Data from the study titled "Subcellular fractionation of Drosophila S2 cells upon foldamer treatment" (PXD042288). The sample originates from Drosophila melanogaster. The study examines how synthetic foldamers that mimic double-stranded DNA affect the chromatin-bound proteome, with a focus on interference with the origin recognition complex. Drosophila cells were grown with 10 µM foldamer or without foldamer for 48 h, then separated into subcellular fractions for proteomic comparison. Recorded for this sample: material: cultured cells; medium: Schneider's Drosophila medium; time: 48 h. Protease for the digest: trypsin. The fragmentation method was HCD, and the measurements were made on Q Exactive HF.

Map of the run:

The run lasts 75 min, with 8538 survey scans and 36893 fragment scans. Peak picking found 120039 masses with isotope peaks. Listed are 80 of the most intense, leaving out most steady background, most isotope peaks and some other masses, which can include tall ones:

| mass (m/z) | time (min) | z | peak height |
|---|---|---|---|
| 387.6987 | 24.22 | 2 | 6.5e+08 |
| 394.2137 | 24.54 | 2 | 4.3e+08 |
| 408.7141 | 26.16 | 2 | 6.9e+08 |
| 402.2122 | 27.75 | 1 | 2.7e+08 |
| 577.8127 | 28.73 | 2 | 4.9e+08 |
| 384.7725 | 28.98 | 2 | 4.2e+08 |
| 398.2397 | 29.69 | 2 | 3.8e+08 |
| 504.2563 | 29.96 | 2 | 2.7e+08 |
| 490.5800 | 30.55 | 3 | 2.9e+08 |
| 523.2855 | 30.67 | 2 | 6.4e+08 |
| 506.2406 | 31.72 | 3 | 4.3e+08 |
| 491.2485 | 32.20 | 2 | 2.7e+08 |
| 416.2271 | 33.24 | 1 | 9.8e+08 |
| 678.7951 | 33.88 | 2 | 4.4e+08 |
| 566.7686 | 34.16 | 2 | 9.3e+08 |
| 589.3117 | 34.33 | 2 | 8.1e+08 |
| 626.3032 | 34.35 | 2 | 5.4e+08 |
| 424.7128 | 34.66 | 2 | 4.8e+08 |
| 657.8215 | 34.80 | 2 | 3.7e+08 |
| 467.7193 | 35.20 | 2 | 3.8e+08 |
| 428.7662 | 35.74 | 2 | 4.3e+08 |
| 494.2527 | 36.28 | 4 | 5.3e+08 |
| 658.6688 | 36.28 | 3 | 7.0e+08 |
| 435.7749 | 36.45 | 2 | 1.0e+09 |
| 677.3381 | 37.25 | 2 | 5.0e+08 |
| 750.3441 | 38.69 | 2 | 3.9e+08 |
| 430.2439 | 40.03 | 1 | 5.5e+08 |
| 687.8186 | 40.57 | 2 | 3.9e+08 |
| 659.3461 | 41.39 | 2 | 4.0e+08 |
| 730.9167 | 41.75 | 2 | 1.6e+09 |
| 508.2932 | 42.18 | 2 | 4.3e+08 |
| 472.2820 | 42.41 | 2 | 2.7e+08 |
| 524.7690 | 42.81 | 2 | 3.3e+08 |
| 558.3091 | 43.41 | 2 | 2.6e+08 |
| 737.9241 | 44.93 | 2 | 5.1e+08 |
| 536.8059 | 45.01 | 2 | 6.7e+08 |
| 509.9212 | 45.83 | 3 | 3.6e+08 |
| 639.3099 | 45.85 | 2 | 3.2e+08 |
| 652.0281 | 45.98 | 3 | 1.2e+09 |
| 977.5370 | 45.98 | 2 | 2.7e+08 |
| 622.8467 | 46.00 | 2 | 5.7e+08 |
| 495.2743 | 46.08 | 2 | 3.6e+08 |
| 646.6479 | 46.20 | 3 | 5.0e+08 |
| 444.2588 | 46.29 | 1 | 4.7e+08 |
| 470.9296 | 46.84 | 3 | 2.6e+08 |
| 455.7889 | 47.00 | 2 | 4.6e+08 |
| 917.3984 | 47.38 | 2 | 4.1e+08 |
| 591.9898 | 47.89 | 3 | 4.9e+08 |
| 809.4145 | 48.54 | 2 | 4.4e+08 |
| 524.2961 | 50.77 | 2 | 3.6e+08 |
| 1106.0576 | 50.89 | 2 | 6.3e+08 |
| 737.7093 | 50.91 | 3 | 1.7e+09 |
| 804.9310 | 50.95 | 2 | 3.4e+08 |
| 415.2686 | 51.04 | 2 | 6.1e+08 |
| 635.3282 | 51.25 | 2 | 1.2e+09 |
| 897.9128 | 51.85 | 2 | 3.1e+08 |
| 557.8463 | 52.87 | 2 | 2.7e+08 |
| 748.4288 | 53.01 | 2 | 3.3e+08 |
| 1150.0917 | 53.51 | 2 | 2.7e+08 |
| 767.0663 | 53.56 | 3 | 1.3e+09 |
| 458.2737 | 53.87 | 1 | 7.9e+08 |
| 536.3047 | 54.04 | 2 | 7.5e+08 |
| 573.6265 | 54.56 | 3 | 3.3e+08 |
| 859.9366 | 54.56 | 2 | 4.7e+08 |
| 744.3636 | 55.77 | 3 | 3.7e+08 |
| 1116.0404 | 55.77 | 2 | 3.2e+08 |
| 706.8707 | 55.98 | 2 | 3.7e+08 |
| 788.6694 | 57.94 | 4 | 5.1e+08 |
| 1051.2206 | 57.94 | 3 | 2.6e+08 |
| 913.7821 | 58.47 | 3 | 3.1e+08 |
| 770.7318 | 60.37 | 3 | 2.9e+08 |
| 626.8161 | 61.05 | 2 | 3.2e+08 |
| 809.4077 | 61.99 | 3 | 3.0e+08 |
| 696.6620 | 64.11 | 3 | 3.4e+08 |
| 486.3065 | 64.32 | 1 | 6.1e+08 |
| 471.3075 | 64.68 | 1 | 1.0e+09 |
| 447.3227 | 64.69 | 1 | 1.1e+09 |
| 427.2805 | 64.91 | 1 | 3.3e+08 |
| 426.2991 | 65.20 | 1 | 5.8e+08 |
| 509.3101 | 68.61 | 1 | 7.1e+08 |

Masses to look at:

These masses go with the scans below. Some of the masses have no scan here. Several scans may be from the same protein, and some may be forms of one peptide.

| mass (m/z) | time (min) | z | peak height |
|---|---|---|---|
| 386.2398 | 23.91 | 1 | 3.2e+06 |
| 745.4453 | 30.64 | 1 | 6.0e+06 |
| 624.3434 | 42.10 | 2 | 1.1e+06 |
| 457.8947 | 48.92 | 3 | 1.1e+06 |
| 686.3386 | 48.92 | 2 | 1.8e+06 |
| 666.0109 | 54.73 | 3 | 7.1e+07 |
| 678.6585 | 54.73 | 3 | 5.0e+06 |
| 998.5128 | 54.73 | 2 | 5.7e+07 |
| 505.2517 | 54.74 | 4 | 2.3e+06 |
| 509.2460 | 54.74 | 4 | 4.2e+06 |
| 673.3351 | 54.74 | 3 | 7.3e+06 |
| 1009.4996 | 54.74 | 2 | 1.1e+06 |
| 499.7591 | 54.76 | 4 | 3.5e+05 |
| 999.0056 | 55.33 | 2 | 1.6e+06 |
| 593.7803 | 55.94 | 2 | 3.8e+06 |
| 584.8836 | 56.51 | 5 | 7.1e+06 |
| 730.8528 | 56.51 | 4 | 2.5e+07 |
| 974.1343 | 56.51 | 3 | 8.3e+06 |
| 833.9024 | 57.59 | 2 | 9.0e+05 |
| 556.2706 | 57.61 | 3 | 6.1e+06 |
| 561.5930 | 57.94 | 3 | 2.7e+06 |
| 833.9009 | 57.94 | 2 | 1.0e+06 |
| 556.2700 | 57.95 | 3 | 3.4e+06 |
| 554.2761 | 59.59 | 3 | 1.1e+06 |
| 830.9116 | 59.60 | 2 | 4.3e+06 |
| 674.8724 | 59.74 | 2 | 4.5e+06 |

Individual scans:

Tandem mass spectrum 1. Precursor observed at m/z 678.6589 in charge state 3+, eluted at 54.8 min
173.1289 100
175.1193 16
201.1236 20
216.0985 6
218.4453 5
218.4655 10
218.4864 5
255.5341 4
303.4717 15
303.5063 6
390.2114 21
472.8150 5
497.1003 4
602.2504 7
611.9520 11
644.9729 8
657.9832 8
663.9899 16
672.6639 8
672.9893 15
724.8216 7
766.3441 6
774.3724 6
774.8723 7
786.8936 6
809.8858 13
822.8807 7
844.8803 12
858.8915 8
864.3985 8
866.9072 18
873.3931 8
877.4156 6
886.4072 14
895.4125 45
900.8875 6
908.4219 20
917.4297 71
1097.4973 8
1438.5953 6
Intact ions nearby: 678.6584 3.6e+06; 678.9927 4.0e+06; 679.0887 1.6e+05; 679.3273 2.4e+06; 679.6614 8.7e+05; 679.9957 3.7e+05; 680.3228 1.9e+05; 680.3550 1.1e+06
Sequence: no confident match

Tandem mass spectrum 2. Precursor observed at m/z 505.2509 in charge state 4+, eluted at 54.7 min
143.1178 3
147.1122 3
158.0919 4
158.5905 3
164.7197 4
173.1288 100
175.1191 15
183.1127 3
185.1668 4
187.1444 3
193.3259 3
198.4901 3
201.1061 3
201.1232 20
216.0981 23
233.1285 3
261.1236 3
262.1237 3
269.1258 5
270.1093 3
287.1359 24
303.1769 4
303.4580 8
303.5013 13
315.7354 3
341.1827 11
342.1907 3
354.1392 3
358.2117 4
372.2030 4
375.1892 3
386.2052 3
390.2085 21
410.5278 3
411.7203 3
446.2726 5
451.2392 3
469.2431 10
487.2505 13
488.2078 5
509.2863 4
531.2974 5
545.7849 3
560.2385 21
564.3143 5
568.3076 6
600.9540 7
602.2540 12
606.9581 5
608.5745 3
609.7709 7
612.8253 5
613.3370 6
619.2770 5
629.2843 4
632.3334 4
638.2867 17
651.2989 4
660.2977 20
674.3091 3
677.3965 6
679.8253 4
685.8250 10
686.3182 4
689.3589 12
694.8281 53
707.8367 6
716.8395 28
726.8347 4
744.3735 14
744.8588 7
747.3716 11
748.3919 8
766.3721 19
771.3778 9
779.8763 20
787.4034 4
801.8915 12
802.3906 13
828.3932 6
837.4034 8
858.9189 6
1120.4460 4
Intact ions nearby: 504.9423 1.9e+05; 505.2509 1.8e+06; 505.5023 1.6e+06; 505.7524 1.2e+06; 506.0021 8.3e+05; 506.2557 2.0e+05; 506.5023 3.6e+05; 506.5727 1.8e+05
Sequence: TVTNAVITVPAYFNDSQR, carrying a sodium ion in place of a proton (+21.982 Da) at an undetermined site
Match probability: 0.90
Protein: Heat shock 70 kDa protein cognate 4 (Hsc70-4, P11147)
Labelled peaks: 158.09 (y1-NH3); 173.13 (a2); 175.12 (y1); 183.11 (b2-H2O); 201.12 (b2); 216.10 (TN internal); 287.14 (TNA internal); 303.18 (y2); 372.20 (y3-H2O); 390.21 (y3); 469.24 (b5-H2O); 487.25 (b5); 560.24 (y9²⁺); 568.31 (b6-H2O); 609.77 (y10²⁺); 651.30 (y11-H2O²⁺); 660.30 (y11²⁺); 707.84 (y12-H2O²⁺); 716.84 (y12²⁺); 766.37 (y13²⁺); 801.89 (y14²⁺); 802.39 (y14²⁺+i); 858.92 (y15²⁺)

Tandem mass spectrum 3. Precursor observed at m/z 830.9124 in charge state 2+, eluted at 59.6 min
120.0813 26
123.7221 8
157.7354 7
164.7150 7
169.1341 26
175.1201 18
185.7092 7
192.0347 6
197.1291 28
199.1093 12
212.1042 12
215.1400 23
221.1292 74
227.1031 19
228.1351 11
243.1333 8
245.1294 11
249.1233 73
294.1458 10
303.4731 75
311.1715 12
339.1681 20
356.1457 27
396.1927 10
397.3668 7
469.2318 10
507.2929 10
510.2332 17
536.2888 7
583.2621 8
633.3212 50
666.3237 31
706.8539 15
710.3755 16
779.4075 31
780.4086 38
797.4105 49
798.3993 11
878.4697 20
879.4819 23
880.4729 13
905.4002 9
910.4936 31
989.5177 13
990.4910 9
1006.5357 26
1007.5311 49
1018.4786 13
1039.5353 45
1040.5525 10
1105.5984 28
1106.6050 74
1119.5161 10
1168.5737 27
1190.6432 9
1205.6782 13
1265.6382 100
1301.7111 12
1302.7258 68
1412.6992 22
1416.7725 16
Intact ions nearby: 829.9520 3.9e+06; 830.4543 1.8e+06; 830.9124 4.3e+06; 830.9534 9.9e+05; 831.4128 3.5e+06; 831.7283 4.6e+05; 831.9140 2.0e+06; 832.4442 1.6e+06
Sequence: TFFPEEISSM(diox)VLTK
Match probability: 0.85
Protein: Heat shock 70 kDa protein cognate 4 (Hsc70-4, P11147)
Labelled peaks: 120.08 (Imm-F); 221.13 (a2); 249.12 (b2); 356.15 (PEE internal); 396.19 (b3); 469.23 (PEEI internal); 633.32 (y11²⁺); 706.85 (y12²⁺); 710.38 (y6); 779.41 (y7-H2O); 797.41 (y7); 910.49 (y8); 1039.54 (y9); 1168.57 (y10); 1265.64 (y11); 1412.70 (y12)

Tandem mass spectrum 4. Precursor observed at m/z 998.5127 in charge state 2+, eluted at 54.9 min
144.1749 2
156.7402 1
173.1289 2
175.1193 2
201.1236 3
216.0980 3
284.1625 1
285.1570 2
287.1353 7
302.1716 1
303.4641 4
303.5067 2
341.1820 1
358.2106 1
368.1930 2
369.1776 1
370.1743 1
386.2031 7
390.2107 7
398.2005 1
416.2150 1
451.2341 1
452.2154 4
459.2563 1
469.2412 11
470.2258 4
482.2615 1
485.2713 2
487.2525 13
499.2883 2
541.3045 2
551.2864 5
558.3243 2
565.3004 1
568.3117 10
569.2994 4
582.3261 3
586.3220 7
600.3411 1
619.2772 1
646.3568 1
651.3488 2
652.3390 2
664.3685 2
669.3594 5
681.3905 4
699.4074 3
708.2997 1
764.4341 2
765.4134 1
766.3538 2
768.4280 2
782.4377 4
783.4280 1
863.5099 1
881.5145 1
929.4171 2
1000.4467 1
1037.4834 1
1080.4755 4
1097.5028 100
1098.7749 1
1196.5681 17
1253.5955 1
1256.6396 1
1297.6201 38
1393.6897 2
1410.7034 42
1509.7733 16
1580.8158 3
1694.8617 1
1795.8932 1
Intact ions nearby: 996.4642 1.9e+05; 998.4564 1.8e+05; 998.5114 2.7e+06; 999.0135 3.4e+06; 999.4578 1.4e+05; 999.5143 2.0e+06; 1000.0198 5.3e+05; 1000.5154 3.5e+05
Relative to scan 2, the neutral mass is about 21.96 Da lighter. The peaks in common include that scan's b2, b5, y1 and y3.
Sequence: TVTNAVITVPAYFNDSQR
Match probability: 0.99
Protein: Heat shock 70 kDa protein cognate 4 (Hsc70-4, P11147)
Labelled peaks: 173.13 (a2); 175.12 (y1); 201.12 (b2); 216.10 (TN internal); 284.16 (b3-H2O); 285.16 (NAV internal); 287.14 (TNA internal); 302.17 (b3); 386.20 (VTNA internal); 390.21 (y3); 398.20 (b4-H2O); 416.22 (b4); 459.26 (a5); 469.24 (b5-H2O); 470.23 (b5-NH3); 487.25 (b5); 558.32 (a6); 568.31 (b6-H2O); 569.30 (b6-NH3); 586.32 (b6); 619.28 (y5); 681.39 (b7-H2O); 699.41 (b7); 708.30 (PAYFND internal); 766.35 (y6); 782.44 (b8-H2O); 783.43 (b8-NH3); 881.51 (b9-H2O); 929.42 (y7); 1000.45 (y8); 1080.48 (y9-NH3); 1097.50 (y9); 1196.57 (y10); 1297.62 (y11); 1393.69 (y12-NH3); 1410.70 (y12); 1509.77 (y13); 1580.82 (y14); 1694.86 (y15); 1795.89 (y16)

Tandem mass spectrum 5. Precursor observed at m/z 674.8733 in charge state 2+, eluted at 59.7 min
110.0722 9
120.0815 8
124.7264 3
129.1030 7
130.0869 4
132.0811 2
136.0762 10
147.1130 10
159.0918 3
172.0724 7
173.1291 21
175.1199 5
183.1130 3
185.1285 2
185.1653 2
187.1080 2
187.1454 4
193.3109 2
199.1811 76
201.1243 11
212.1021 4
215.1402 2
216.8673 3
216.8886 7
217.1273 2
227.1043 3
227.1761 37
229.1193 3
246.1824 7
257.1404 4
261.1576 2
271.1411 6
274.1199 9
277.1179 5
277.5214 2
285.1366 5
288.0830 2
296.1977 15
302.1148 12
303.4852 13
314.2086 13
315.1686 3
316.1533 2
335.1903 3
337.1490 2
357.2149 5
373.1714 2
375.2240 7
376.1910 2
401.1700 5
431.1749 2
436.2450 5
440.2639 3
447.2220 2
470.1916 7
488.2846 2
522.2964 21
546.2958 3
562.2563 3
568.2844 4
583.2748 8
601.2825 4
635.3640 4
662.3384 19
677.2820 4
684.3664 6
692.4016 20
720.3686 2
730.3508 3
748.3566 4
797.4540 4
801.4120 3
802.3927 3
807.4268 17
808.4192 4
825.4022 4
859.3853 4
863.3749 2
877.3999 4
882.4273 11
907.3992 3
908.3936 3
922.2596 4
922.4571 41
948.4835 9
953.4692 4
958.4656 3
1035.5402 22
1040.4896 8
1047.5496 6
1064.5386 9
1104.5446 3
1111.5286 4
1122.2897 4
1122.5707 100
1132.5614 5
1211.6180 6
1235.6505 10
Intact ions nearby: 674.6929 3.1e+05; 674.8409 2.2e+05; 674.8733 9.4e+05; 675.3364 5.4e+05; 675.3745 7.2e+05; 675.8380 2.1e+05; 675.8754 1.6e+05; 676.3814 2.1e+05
Sequence: ILSIDDGIFEVK
Match probability: 0.99
Protein: Heat shock 70 kDa protein cognate 4 (Hsc70-4, P11147)
Labelled peaks: 120.08 (Imm-F); 129.10 (y1-H2O); 130.09 (y1-NH3); 147.11 (y1); 173.13 (LS-CO internal); 183.11 (LS-H2O internal); 199.18 (a2); 201.12 (LS internal); 227.18 (b2); 229.12 (ID internal); 246.18 (y2); 277.12 (FE internal); 288.08 (DDG internal); 296.20 (b3-H2O); 314.21 (b3); 316.15 (SID internal); 357.21 (y3-H2O); 375.22 (y3); 376.19 (FEV internal); 401.17 (IDDG internal); 447.22 (GIFE internal); 522.30 (y4); 692.40 (y6); 807.43 (y7); 922.46 (y8); 1035.54 (y9); 1122.57 (y10); 1235.65 (y11)

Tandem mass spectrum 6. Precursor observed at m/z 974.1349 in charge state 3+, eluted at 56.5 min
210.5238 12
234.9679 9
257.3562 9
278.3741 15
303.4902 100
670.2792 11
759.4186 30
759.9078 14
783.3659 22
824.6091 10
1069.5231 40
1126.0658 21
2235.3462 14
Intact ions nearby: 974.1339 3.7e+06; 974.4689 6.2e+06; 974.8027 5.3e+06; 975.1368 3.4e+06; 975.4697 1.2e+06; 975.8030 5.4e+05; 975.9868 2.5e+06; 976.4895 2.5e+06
Sequence: STAGDTHLGGEDFDNRLVTHFVQEFK
Match probability: 0.60
Protein: Heat shock 70 kDa protein cognate 4 (Hsc70-4, P11147), if the peptide is right
Labelled peaks: 670.28 (b7); 759.42 (y12²⁺); 783.37 (b8); 1069.52 (y18²⁺); 1126.07 (y19²⁺)

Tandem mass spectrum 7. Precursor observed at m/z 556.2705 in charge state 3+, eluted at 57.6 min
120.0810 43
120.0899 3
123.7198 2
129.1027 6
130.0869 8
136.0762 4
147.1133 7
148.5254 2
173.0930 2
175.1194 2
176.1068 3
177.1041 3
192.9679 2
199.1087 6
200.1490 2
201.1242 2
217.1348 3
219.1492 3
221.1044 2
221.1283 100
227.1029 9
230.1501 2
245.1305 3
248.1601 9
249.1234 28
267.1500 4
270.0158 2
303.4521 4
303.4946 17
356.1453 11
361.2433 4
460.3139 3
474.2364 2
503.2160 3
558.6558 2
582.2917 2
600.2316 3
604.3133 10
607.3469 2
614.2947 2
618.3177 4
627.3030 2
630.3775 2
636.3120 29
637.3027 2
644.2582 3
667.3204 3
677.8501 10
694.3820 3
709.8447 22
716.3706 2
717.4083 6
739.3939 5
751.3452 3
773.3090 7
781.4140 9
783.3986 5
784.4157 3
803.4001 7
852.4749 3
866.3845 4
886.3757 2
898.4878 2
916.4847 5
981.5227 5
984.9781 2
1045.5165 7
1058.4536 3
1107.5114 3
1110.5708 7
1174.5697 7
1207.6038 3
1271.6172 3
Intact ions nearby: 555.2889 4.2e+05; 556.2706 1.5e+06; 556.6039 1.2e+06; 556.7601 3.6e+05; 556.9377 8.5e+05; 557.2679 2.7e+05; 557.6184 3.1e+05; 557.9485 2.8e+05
Compared with scan 3, this peptide measures about 5.98 Da heavier. Shared peaks include that scan's b2. Shifted by that mass, divided by the ion's charge: scan 3's y9 to 1045.52, y10 to 1174.57, y11 to 1271.62, y11²⁺ to 636.31, y12²⁺ to 709.84.
Sequence: TFFPEEISSM(ox)VLTK plus a sodium ion in place of a proton (+21.982 Da), site not determined
Match probability: 0.90
Protein: Heat shock 70 kDa protein cognate 4 (Hsc70-4, P11147)
Labelled peaks: 120.08 (Imm-F); 129.10 (y1-H2O); 130.09 (y1-NH3); 147.11 (y1); 199.11 (PE-CO internal); 201.12 (IS internal); 217.13 (FP-CO internal); 221.13 (a2); 227.10 (PE internal); 230.15 (y2-H2O); 245.13 (FP internal); 248.16 (y2); 249.12 (b2); 361.24 (y3); 460.31 (y4); 604.31 (y11-CH4SO²⁺); 607.35 (y5); 627.30 (y11-H2O²⁺); 630.38 (y6-CH4SO); 636.31 (y11²⁺); 677.85 (y12-CH4SO²⁺); 694.38 (y6); 709.84 (y12²⁺); 773.31 (b6); 781.41 (y7); 981.52 (y9-CH4SO); 1045.52 (y9); 1110.57 (y10-CH4SO); 1174.57 (y10); 1271.62 (y11)

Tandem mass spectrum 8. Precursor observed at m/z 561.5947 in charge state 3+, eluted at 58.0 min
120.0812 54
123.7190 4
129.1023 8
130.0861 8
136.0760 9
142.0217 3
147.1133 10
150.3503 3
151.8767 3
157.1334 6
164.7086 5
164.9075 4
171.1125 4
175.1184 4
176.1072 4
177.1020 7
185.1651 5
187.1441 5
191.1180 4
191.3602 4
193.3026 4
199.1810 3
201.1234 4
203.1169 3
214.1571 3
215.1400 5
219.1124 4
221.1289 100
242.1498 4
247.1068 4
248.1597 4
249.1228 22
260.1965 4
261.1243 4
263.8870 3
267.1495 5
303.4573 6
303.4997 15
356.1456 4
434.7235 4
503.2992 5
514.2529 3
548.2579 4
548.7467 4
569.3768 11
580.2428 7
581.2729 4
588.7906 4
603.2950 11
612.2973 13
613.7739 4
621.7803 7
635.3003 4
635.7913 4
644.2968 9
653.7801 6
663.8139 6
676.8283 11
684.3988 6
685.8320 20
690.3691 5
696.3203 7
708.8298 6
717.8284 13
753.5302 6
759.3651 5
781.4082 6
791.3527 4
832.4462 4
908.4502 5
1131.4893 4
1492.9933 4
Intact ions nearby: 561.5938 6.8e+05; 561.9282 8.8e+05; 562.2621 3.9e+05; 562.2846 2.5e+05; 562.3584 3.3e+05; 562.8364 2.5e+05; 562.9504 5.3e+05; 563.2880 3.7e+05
Sequence: TFFPEEISSM(ox)VLTK and a calcium ion in place of two protons (+37.947 Da), position not fixed by the fragments
Match probability: 0.40
Protein: Heat shock 70 kDa protein cognate 4 (Hsc70-4, P11147), if the peptide is right
Labelled peaks: 120.08 (Imm-F); 129.10 (y1-H2O); 130.09 (y1-NH3); 147.11 (y1); 187.14 (LT-CO internal); 201.12 (IS internal); 215.14 (LT internal); 221.13 (a2); 248.16 (y2); 249.12 (b2); 612.30 (y11-CH4SO²⁺); 635.30 (y11-H2O²⁺); 635.79 (y11-NH3²⁺); 644.30 (y11²⁺); 685.83 (y12-CH4SO²⁺); 708.83 (y12-H2O²⁺); 717.83 (y12²⁺); 759.37 (y13-CH4SO²⁺); 781.41 (y7); 791.35 (y13²⁺)

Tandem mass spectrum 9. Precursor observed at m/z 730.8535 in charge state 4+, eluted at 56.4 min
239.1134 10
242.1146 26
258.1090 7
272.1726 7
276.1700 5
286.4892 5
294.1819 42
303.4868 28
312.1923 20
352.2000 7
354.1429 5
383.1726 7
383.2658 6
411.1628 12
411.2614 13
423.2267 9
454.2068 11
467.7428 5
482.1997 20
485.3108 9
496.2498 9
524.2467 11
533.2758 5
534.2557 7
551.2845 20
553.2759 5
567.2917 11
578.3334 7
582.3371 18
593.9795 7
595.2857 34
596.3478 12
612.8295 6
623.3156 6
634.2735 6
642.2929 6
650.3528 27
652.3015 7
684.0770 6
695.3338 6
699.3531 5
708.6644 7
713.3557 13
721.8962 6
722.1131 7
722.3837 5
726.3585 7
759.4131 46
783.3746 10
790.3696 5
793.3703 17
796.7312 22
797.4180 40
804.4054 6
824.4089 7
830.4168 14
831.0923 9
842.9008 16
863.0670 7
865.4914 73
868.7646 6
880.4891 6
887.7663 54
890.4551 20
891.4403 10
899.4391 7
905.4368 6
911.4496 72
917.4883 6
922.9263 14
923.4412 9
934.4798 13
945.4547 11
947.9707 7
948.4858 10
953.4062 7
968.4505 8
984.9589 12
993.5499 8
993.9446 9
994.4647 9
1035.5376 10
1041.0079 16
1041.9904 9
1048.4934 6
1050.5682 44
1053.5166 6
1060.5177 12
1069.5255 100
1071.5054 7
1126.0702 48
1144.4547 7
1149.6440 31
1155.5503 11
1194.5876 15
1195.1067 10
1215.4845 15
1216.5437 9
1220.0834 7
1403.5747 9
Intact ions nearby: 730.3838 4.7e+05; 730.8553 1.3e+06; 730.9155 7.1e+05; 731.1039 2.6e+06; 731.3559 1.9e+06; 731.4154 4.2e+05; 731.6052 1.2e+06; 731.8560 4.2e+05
Sequence: STAGDTHLGGEDFDNRLVTHFVQEFK
Match probability: 0.99
Protein: Heat shock 70 kDa protein cognate 4 (Hsc70-4, P11147)
Labelled peaks: 239.11 (TH internal); 242.11 (b3-H2O); 258.11 (QE internal); 276.17 (y2-H2O); 294.18 (y2); 352.20 (THL internal); 354.14 (DTH internal); 383.17 (b8-H2O²⁺); 411.16 (GDTH internal); 423.23 (y3); 467.74 (y7²⁺); 533.28 (y4-H2O); 534.26 (y4-NH3); 551.28 (y4); 593.98 (y14³⁺); 650.35 (y5); 708.66 (b20³⁺); 713.36 (y18³⁺); 726.36 (prec-H2O⁴⁺); 759.41 (y12²⁺); 783.37 (b8); 796.73 (y20³⁺); 797.42 (y6); 830.42 (y21³⁺); 868.76 (y22³⁺); 887.77 (y23³⁺); 890.46 (y14²⁺); 911.45 (y24³⁺); 934.48 (y7); 947.97 (y15²⁺); 984.96 (b19-H2O²⁺); 993.94 (b19²⁺); 1035.54 (y8); 1041.01 (y17²⁺); 1060.52 (y18-H2O²⁺); 1069.53 (y18²⁺); 1126.07 (y19²⁺); 1194.59 (y20²⁺); 1403.57 (b14)

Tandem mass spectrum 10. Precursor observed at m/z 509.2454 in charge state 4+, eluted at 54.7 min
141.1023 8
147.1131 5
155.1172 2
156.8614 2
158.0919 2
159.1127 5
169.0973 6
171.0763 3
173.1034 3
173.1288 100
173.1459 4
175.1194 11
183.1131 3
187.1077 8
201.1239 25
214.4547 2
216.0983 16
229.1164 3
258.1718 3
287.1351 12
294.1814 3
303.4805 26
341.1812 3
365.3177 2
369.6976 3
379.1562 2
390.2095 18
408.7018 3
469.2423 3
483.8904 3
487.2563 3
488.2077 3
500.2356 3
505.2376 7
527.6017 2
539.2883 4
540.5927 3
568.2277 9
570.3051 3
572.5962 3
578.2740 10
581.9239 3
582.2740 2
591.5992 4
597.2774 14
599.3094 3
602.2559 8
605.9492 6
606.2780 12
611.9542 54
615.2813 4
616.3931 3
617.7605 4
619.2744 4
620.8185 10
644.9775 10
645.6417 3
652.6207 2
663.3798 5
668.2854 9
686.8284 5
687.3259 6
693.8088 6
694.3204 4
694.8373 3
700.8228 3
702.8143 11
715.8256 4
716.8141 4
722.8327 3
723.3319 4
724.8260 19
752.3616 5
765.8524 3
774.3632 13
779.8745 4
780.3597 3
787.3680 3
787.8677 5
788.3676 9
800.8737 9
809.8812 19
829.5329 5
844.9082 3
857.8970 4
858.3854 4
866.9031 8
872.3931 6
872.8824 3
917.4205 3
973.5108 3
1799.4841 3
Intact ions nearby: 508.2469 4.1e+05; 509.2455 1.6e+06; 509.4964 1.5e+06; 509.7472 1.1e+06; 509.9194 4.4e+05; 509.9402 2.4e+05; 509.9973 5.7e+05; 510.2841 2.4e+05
Sequence: unknown

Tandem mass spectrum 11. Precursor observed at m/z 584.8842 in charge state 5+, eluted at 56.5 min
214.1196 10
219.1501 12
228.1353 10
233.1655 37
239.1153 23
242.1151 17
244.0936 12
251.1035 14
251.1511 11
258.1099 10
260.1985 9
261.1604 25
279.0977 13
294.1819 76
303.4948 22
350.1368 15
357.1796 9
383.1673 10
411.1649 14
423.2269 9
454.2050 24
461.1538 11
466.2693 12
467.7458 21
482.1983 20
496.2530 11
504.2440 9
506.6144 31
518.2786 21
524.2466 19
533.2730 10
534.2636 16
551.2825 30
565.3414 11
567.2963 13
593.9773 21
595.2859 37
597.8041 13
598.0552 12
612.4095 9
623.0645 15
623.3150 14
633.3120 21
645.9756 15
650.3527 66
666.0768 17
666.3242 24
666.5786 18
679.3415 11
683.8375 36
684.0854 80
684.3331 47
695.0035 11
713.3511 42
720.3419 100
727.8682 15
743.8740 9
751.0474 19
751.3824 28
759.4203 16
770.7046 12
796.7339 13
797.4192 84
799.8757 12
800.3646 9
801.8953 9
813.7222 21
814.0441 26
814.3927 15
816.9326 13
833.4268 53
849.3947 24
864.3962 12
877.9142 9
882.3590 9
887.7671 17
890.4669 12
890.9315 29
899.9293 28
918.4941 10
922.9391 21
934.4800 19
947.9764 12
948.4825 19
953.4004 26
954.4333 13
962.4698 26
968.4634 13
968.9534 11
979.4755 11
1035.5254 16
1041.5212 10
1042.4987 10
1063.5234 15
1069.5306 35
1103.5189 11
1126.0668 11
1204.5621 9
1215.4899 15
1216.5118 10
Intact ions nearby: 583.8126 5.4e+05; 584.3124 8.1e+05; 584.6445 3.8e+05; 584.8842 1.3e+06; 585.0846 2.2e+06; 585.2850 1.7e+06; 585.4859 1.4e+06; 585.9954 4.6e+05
Same neutral mass as scan 9, in a different charge state and at about the same time. Recurring here: scan 9's y14²⁺, y14³⁺, y15²⁺, y18²⁺, y18³⁺, y19²⁺, y20³⁺ and y23³⁺.
Sequence: STAGDTHLGGEDFDNRLVTHFVQEFK
Match probability: 0.99
Protein: Heat shock 70 kDa protein cognate 4 (Hsc70-4, P11147)
Labelled peaks: 228.14 (LGG internal); 242.12 (b3-H2O); 244.09 (AGD internal); 294.18 (y2); 357.18 (VQE internal); 411.16 (GDTH internal); 423.23 (y3); 467.75 (y7²⁺); 504.24 (FVQE internal); 506.61 (y12³⁺); 533.27 (y4-H2O); 534.26 (y4-NH3); 551.28 (y4); 593.98 (y14³⁺); 650.35 (y5); 713.35 (y18³⁺); 751.05 (y19³⁺); 751.38 (y19³⁺+i); 759.42 (y12²⁺); 796.73 (y20³⁺); 797.42 (y6); 816.93 (y13²⁺); 887.77 (y23³⁺); 890.47 (y14²⁺); 934.48 (y7); 947.98 (y15²⁺); 948.48 (y15²⁺+i); 1035.53 (y8); 1069.53 (y18²⁺); 1126.07 (y19²⁺)

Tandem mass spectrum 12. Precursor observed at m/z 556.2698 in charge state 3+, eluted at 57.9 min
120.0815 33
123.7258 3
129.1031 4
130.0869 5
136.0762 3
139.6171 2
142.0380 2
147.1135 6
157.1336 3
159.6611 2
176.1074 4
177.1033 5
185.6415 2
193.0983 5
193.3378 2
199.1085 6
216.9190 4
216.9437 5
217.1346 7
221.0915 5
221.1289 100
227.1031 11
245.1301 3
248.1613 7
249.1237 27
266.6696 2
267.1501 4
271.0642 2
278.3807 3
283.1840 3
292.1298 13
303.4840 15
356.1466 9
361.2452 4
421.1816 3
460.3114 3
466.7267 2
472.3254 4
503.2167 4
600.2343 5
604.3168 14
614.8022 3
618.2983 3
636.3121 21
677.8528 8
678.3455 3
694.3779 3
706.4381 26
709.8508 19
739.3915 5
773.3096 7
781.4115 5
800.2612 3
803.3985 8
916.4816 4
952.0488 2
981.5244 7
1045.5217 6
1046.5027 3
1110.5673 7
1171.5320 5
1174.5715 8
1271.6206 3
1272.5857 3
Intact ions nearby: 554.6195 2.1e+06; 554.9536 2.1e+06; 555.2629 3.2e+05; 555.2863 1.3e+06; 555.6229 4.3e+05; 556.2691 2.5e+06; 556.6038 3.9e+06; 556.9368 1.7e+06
Same precursor as scan 7 and at about the same time. The peaks in common include that scan's y4, y6, y7, y9, y10, y11, y11²⁺ and y12²⁺.
Sequence: TFFPEEISSM(ox)VLTK, carrying a sodium ion in place of a proton (+21.982 Da) at an undetermined site
Match probability: 0.90
Protein: Heat shock 70 kDa protein cognate 4 (Hsc70-4, P11147)
Labelled peaks: 120.08 (Imm-F); 129.10 (y1-H2O); 130.09 (y1-NH3); 147.11 (y1); 199.11 (PE-CO internal); 217.13 (FP-CO internal); 221.13 (a2); 227.10 (PE internal); 245.13 (FP internal); 248.16 (y2); 249.12 (b2); 361.25 (y3); 460.31 (y4); 604.32 (y11-CH4SO²⁺); 636.31 (y11²⁺); 677.85 (y12-CH4SO²⁺); 694.38 (y6); 709.85 (y12²⁺); 773.31 (b6); 781.41 (y7); 981.52 (y9-CH4SO); 1045.52 (y9); 1110.57 (y10-CH4SO); 1174.57 (y10); 1271.62 (y11)

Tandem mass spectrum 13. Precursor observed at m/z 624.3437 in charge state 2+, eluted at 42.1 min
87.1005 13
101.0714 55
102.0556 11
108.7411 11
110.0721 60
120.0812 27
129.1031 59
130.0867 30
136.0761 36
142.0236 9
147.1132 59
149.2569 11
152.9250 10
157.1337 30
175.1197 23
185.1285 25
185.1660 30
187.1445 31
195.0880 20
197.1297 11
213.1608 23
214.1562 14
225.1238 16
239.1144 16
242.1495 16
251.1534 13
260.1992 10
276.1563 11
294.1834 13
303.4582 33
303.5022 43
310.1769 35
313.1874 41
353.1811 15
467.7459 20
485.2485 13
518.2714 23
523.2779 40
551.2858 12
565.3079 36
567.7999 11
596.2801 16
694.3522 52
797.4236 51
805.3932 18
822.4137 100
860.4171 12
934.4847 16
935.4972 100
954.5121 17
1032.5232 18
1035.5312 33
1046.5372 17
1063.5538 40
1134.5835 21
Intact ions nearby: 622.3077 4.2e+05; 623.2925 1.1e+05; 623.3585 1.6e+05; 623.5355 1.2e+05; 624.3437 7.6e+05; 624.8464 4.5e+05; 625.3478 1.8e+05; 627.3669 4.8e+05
Relative to scan 11, this peptide measures about 1672.71 Da lighter. Shared peaks include scan 11's y2, y4, y6, y7, y7²⁺ and y8.
Sequence: LVTHFVQEFK
Match probability: 0.99
Protein: Heat shock 70 kDa protein cognate 4 (Hsc70-4, P11147)
Labelled peaks: 101.07 (Imm-Q); 102.06 (Imm-E); 110.07 (Imm-H); 120.08 (Imm-F); 129.10 (y1-H2O); 130.09 (y1-NH3); 147.11 (y1); 185.17 (a2); 213.16 (b2); 294.18 (y2); 467.75 (y7²⁺); 518.27 (y8²⁺); 551.29 (y4); 567.80 (y9²⁺); 797.42 (y6); 934.48 (y7); 954.51 (b8); 1035.53 (y8)

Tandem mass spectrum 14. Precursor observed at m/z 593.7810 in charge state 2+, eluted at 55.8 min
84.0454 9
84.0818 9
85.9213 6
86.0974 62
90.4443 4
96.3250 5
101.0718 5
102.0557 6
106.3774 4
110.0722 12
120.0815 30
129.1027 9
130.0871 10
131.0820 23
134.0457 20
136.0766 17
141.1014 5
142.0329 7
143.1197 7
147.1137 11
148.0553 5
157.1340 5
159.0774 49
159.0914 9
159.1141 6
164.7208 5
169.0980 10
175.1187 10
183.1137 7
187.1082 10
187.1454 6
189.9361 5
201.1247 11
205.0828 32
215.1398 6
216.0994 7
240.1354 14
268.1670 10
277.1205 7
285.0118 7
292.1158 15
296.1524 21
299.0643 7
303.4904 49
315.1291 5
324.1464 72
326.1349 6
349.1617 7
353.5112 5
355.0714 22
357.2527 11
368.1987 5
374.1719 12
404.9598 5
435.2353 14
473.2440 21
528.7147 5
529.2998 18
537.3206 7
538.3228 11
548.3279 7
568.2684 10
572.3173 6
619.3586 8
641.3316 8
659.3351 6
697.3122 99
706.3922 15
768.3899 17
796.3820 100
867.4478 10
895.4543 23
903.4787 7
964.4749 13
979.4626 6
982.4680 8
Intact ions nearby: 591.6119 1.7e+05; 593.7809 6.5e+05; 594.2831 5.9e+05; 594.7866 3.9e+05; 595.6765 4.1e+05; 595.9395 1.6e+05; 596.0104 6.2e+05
Sequence: HWPFEVVSAD
Match probability: 0.99
Protein: Heat shock 70 kDa protein cognate 4 (Hsc70-4, P11147)
Labelled peaks: 84.05 (Imm-E-H2O); 102.06 (Imm-E); 110.07 (Imm-H); 120.08 (Imm-F); 131.08 (SA-CO internal); 134.05 (y1); 159.08 (SA internal); 159.09 (Imm-W); 159.11 (VS-CO internal); 169.10 (VS-H2O internal); 187.11 (VS internal); 205.08 (y2); 277.12 (FE internal); 292.12 (y3); 296.15 (a2); 324.15 (b2); 349.16 (b5²⁺); 374.17 (PFE internal); 473.24 (PFEV internal); 568.27 (b4); 697.31 (b5); 768.39 (a6); 796.38 (b6); 895.45 (b7); 964.47 (b8-H2O)

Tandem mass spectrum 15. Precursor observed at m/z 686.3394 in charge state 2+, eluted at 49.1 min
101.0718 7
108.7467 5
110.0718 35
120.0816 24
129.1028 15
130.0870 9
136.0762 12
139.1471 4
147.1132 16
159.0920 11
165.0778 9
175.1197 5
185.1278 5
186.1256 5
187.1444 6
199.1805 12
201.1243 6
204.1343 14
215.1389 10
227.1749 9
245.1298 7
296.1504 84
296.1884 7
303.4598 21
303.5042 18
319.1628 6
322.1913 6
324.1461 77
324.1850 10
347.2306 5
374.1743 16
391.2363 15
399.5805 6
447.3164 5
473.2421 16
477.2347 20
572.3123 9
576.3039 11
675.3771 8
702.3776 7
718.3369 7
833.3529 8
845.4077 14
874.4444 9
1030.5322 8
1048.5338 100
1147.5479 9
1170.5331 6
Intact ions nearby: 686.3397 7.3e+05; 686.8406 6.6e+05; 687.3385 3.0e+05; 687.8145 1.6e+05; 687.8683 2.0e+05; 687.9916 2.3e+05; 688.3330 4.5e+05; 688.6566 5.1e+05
Relative to scan 14, the neutral mass is about 185.12 Da heavier. Recurring here: that scan's b2. Shifted by that mass: scan 14's y1 to 319.16 (y3 here), y3 to 477.23 (y5 here).
Sequence: HWPFEVVSADGK
Match probability: 0.99
Protein: Heat shock 70 kDa protein cognate 4 (Hsc70-4, P11147)
Labelled peaks: 110.07 (Imm-H); 120.08 (Imm-F); 129.10 (y1-H2O); 130.09 (y1-NH3); 147.11 (y1); 159.09 (Imm-W); 186.13 (y2-H2O); 204.13 (y2); 245.13 (PF internal); 296.15 (a2); 319.16 (y3); 324.15 (b2); 374.17 (PFE internal); 473.24 (PFEV internal); 477.23 (y5); 572.31 (PFEVV internal); 576.30 (y6); 675.38 (y7); 1030.53 (y10-H2O); 1048.53 (y10)

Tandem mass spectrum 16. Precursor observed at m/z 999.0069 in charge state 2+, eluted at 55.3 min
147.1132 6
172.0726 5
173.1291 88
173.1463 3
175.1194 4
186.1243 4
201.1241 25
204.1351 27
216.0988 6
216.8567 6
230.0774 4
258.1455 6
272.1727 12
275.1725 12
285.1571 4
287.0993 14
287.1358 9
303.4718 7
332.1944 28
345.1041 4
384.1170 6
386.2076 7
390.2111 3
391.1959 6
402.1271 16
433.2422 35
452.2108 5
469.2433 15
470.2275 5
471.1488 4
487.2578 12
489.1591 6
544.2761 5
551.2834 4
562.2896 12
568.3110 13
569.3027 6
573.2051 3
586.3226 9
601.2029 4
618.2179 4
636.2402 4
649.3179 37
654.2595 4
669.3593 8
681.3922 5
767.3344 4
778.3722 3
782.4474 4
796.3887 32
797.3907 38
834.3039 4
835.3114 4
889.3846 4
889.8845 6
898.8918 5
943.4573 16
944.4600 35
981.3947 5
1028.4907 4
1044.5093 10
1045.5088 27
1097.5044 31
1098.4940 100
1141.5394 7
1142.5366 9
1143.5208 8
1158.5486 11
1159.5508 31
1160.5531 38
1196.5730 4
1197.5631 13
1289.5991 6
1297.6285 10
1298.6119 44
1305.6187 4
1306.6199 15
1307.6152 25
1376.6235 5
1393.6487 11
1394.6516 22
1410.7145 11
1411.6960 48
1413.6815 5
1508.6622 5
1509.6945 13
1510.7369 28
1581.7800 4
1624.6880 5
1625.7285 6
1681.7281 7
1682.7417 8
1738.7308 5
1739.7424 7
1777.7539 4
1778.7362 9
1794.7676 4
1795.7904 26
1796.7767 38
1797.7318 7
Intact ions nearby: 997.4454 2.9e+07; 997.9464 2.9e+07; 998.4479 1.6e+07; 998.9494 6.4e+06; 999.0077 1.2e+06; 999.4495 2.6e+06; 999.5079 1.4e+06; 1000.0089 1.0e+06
Against scan 4, this peptide measures about 0.99 Da heavier. Recurring here: scan 4's b2, b5, b6 and y1. Shifted by that mass: that scan's y3 to 391.20, y6 to 767.33, y9 to 1098.49, y10 to 1197.56, y11 to 1298.61.
Sequence: TVTNAVITVPAYFNDSQ(deam)R
Match probability: 0.85
Also possible: TVTNAVITVPAYFN(deam)DSQR - 0.10
The peaks do not settle the modification site.
Protein: Heat shock 70 kDa protein cognate 4 (Hsc70-4, P11147)
Labelled peaks, taking the likeliest candidate: 173.13 (a2); 175.12 (y1); 201.12 (b2); 285.16 (NAV internal); 287.14 (y2-NH3); 386.21 (VTNA internal); 391.20 (y3); 469.24 (b5-H2O); 470.23 (b5-NH3); 487.26 (b5); 568.31 (b6-H2O); 569.30 (b6-NH3); 586.32 (b6); 681.39 (b7-H2O); 767.33 (y6); 782.45 (b8-H2O); 1098.49 (y9); 1197.56 (y10); 1298.61 (y11); 1394.65 (y12-NH3); 1411.70 (y12); 1581.78 (y14)

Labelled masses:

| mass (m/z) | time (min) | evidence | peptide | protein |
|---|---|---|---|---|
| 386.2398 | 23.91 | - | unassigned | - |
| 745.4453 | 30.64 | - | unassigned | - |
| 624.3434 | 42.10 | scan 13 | LVTHFVQEFK | Hsc70-4 |
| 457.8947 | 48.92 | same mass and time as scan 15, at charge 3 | HWPFEVVSADGK | Hsc70-4 |
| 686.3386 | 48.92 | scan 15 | HWPFEVVSADGK | Hsc70-4 |
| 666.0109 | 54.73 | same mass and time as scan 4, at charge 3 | TVTNAVITVPAYFNDSQR | Hsc70-4 |
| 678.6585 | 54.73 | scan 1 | unassigned | - |
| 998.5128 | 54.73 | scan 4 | TVTNAVITVPAYFNDSQR | Hsc70-4 |
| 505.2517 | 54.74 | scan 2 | TVTNAVITVPAYFNDSQR plus a sodium ion in place of a proton (+21.982 Da), site not determined | Hsc70-4 |
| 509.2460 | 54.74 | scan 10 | unassigned | - |
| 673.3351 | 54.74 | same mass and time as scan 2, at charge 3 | TVTNAVITVPAYFNDSQR with a sodium ion in place of a proton (+21.982 Da) (unlocalised) | Hsc70-4 |
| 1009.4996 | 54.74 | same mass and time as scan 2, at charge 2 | TVTNAVITVPAYFNDSQR, carrying a sodium ion in place of a proton (+21.982 Da) at an undetermined site | Hsc70-4 |
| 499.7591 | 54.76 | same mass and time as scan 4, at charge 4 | TVTNAVITVPAYFNDSQR | Hsc70-4 |
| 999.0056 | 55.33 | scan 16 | TVTNAVITVPAYFNDSQ(deam)R (site uncertain) | Hsc70-4 |
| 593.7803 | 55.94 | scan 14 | HWPFEVVSAD | Hsc70-4 |
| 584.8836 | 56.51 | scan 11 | STAGDTHLGGEDFDNRLVTHFVQEFK | Hsc70-4 |
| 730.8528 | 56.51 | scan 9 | STAGDTHLGGEDFDNRLVTHFVQEFK | Hsc70-4 |
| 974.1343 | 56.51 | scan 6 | STAGDTHLGGEDFDNRLVTHFVQEFK (uncertain) | Hsc70-4, if the peptide is right |
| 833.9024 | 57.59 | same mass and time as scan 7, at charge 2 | TFFPEEISSM(ox)VLTK, carrying a sodium ion in place of a proton (+21.982 Da) at an undetermined site | Hsc70-4 |
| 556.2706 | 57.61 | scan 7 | TFFPEEISSM(ox)VLTK, carrying a sodium ion in place of a proton (+21.982 Da) at an undetermined site | Hsc70-4 |
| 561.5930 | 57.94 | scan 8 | TFFPEEISSM(ox)VLTK, carrying a calcium ion in place of two protons (+37.947 Da) at an undetermined site (only a guess) | Hsc70-4, if the peptide is right |
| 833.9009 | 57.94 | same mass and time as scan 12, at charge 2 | TFFPEEISSM(ox)VLTK with a sodium ion in place of a proton (+21.982 Da) (unlocalised) | Hsc70-4 |
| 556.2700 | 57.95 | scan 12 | TFFPEEISSM(ox)VLTK with a sodium ion in place of a proton (+21.982 Da); the site is not settled | Hsc70-4 |
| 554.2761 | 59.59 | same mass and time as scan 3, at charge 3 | TFFPEEISSM(diox)VLTK | Hsc70-4 |
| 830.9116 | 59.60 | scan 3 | TFFPEEISSM(diox)VLTK | Hsc70-4 |
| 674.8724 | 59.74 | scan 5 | ILSIDDGIFEVK | Hsc70-4 |

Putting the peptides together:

- Scans 2, 3, 4, 5, 7, 9, 11, 12, 13, 14, 15 and 16: 7 peptides of Heat shock 70 kDa protein cognate 4 (Hsc70-4, P11147). These scans cover residues 89-100, 113-126, 138-155 and 209-246 of its 651 residues. Scans 6 and 8 may belong here too.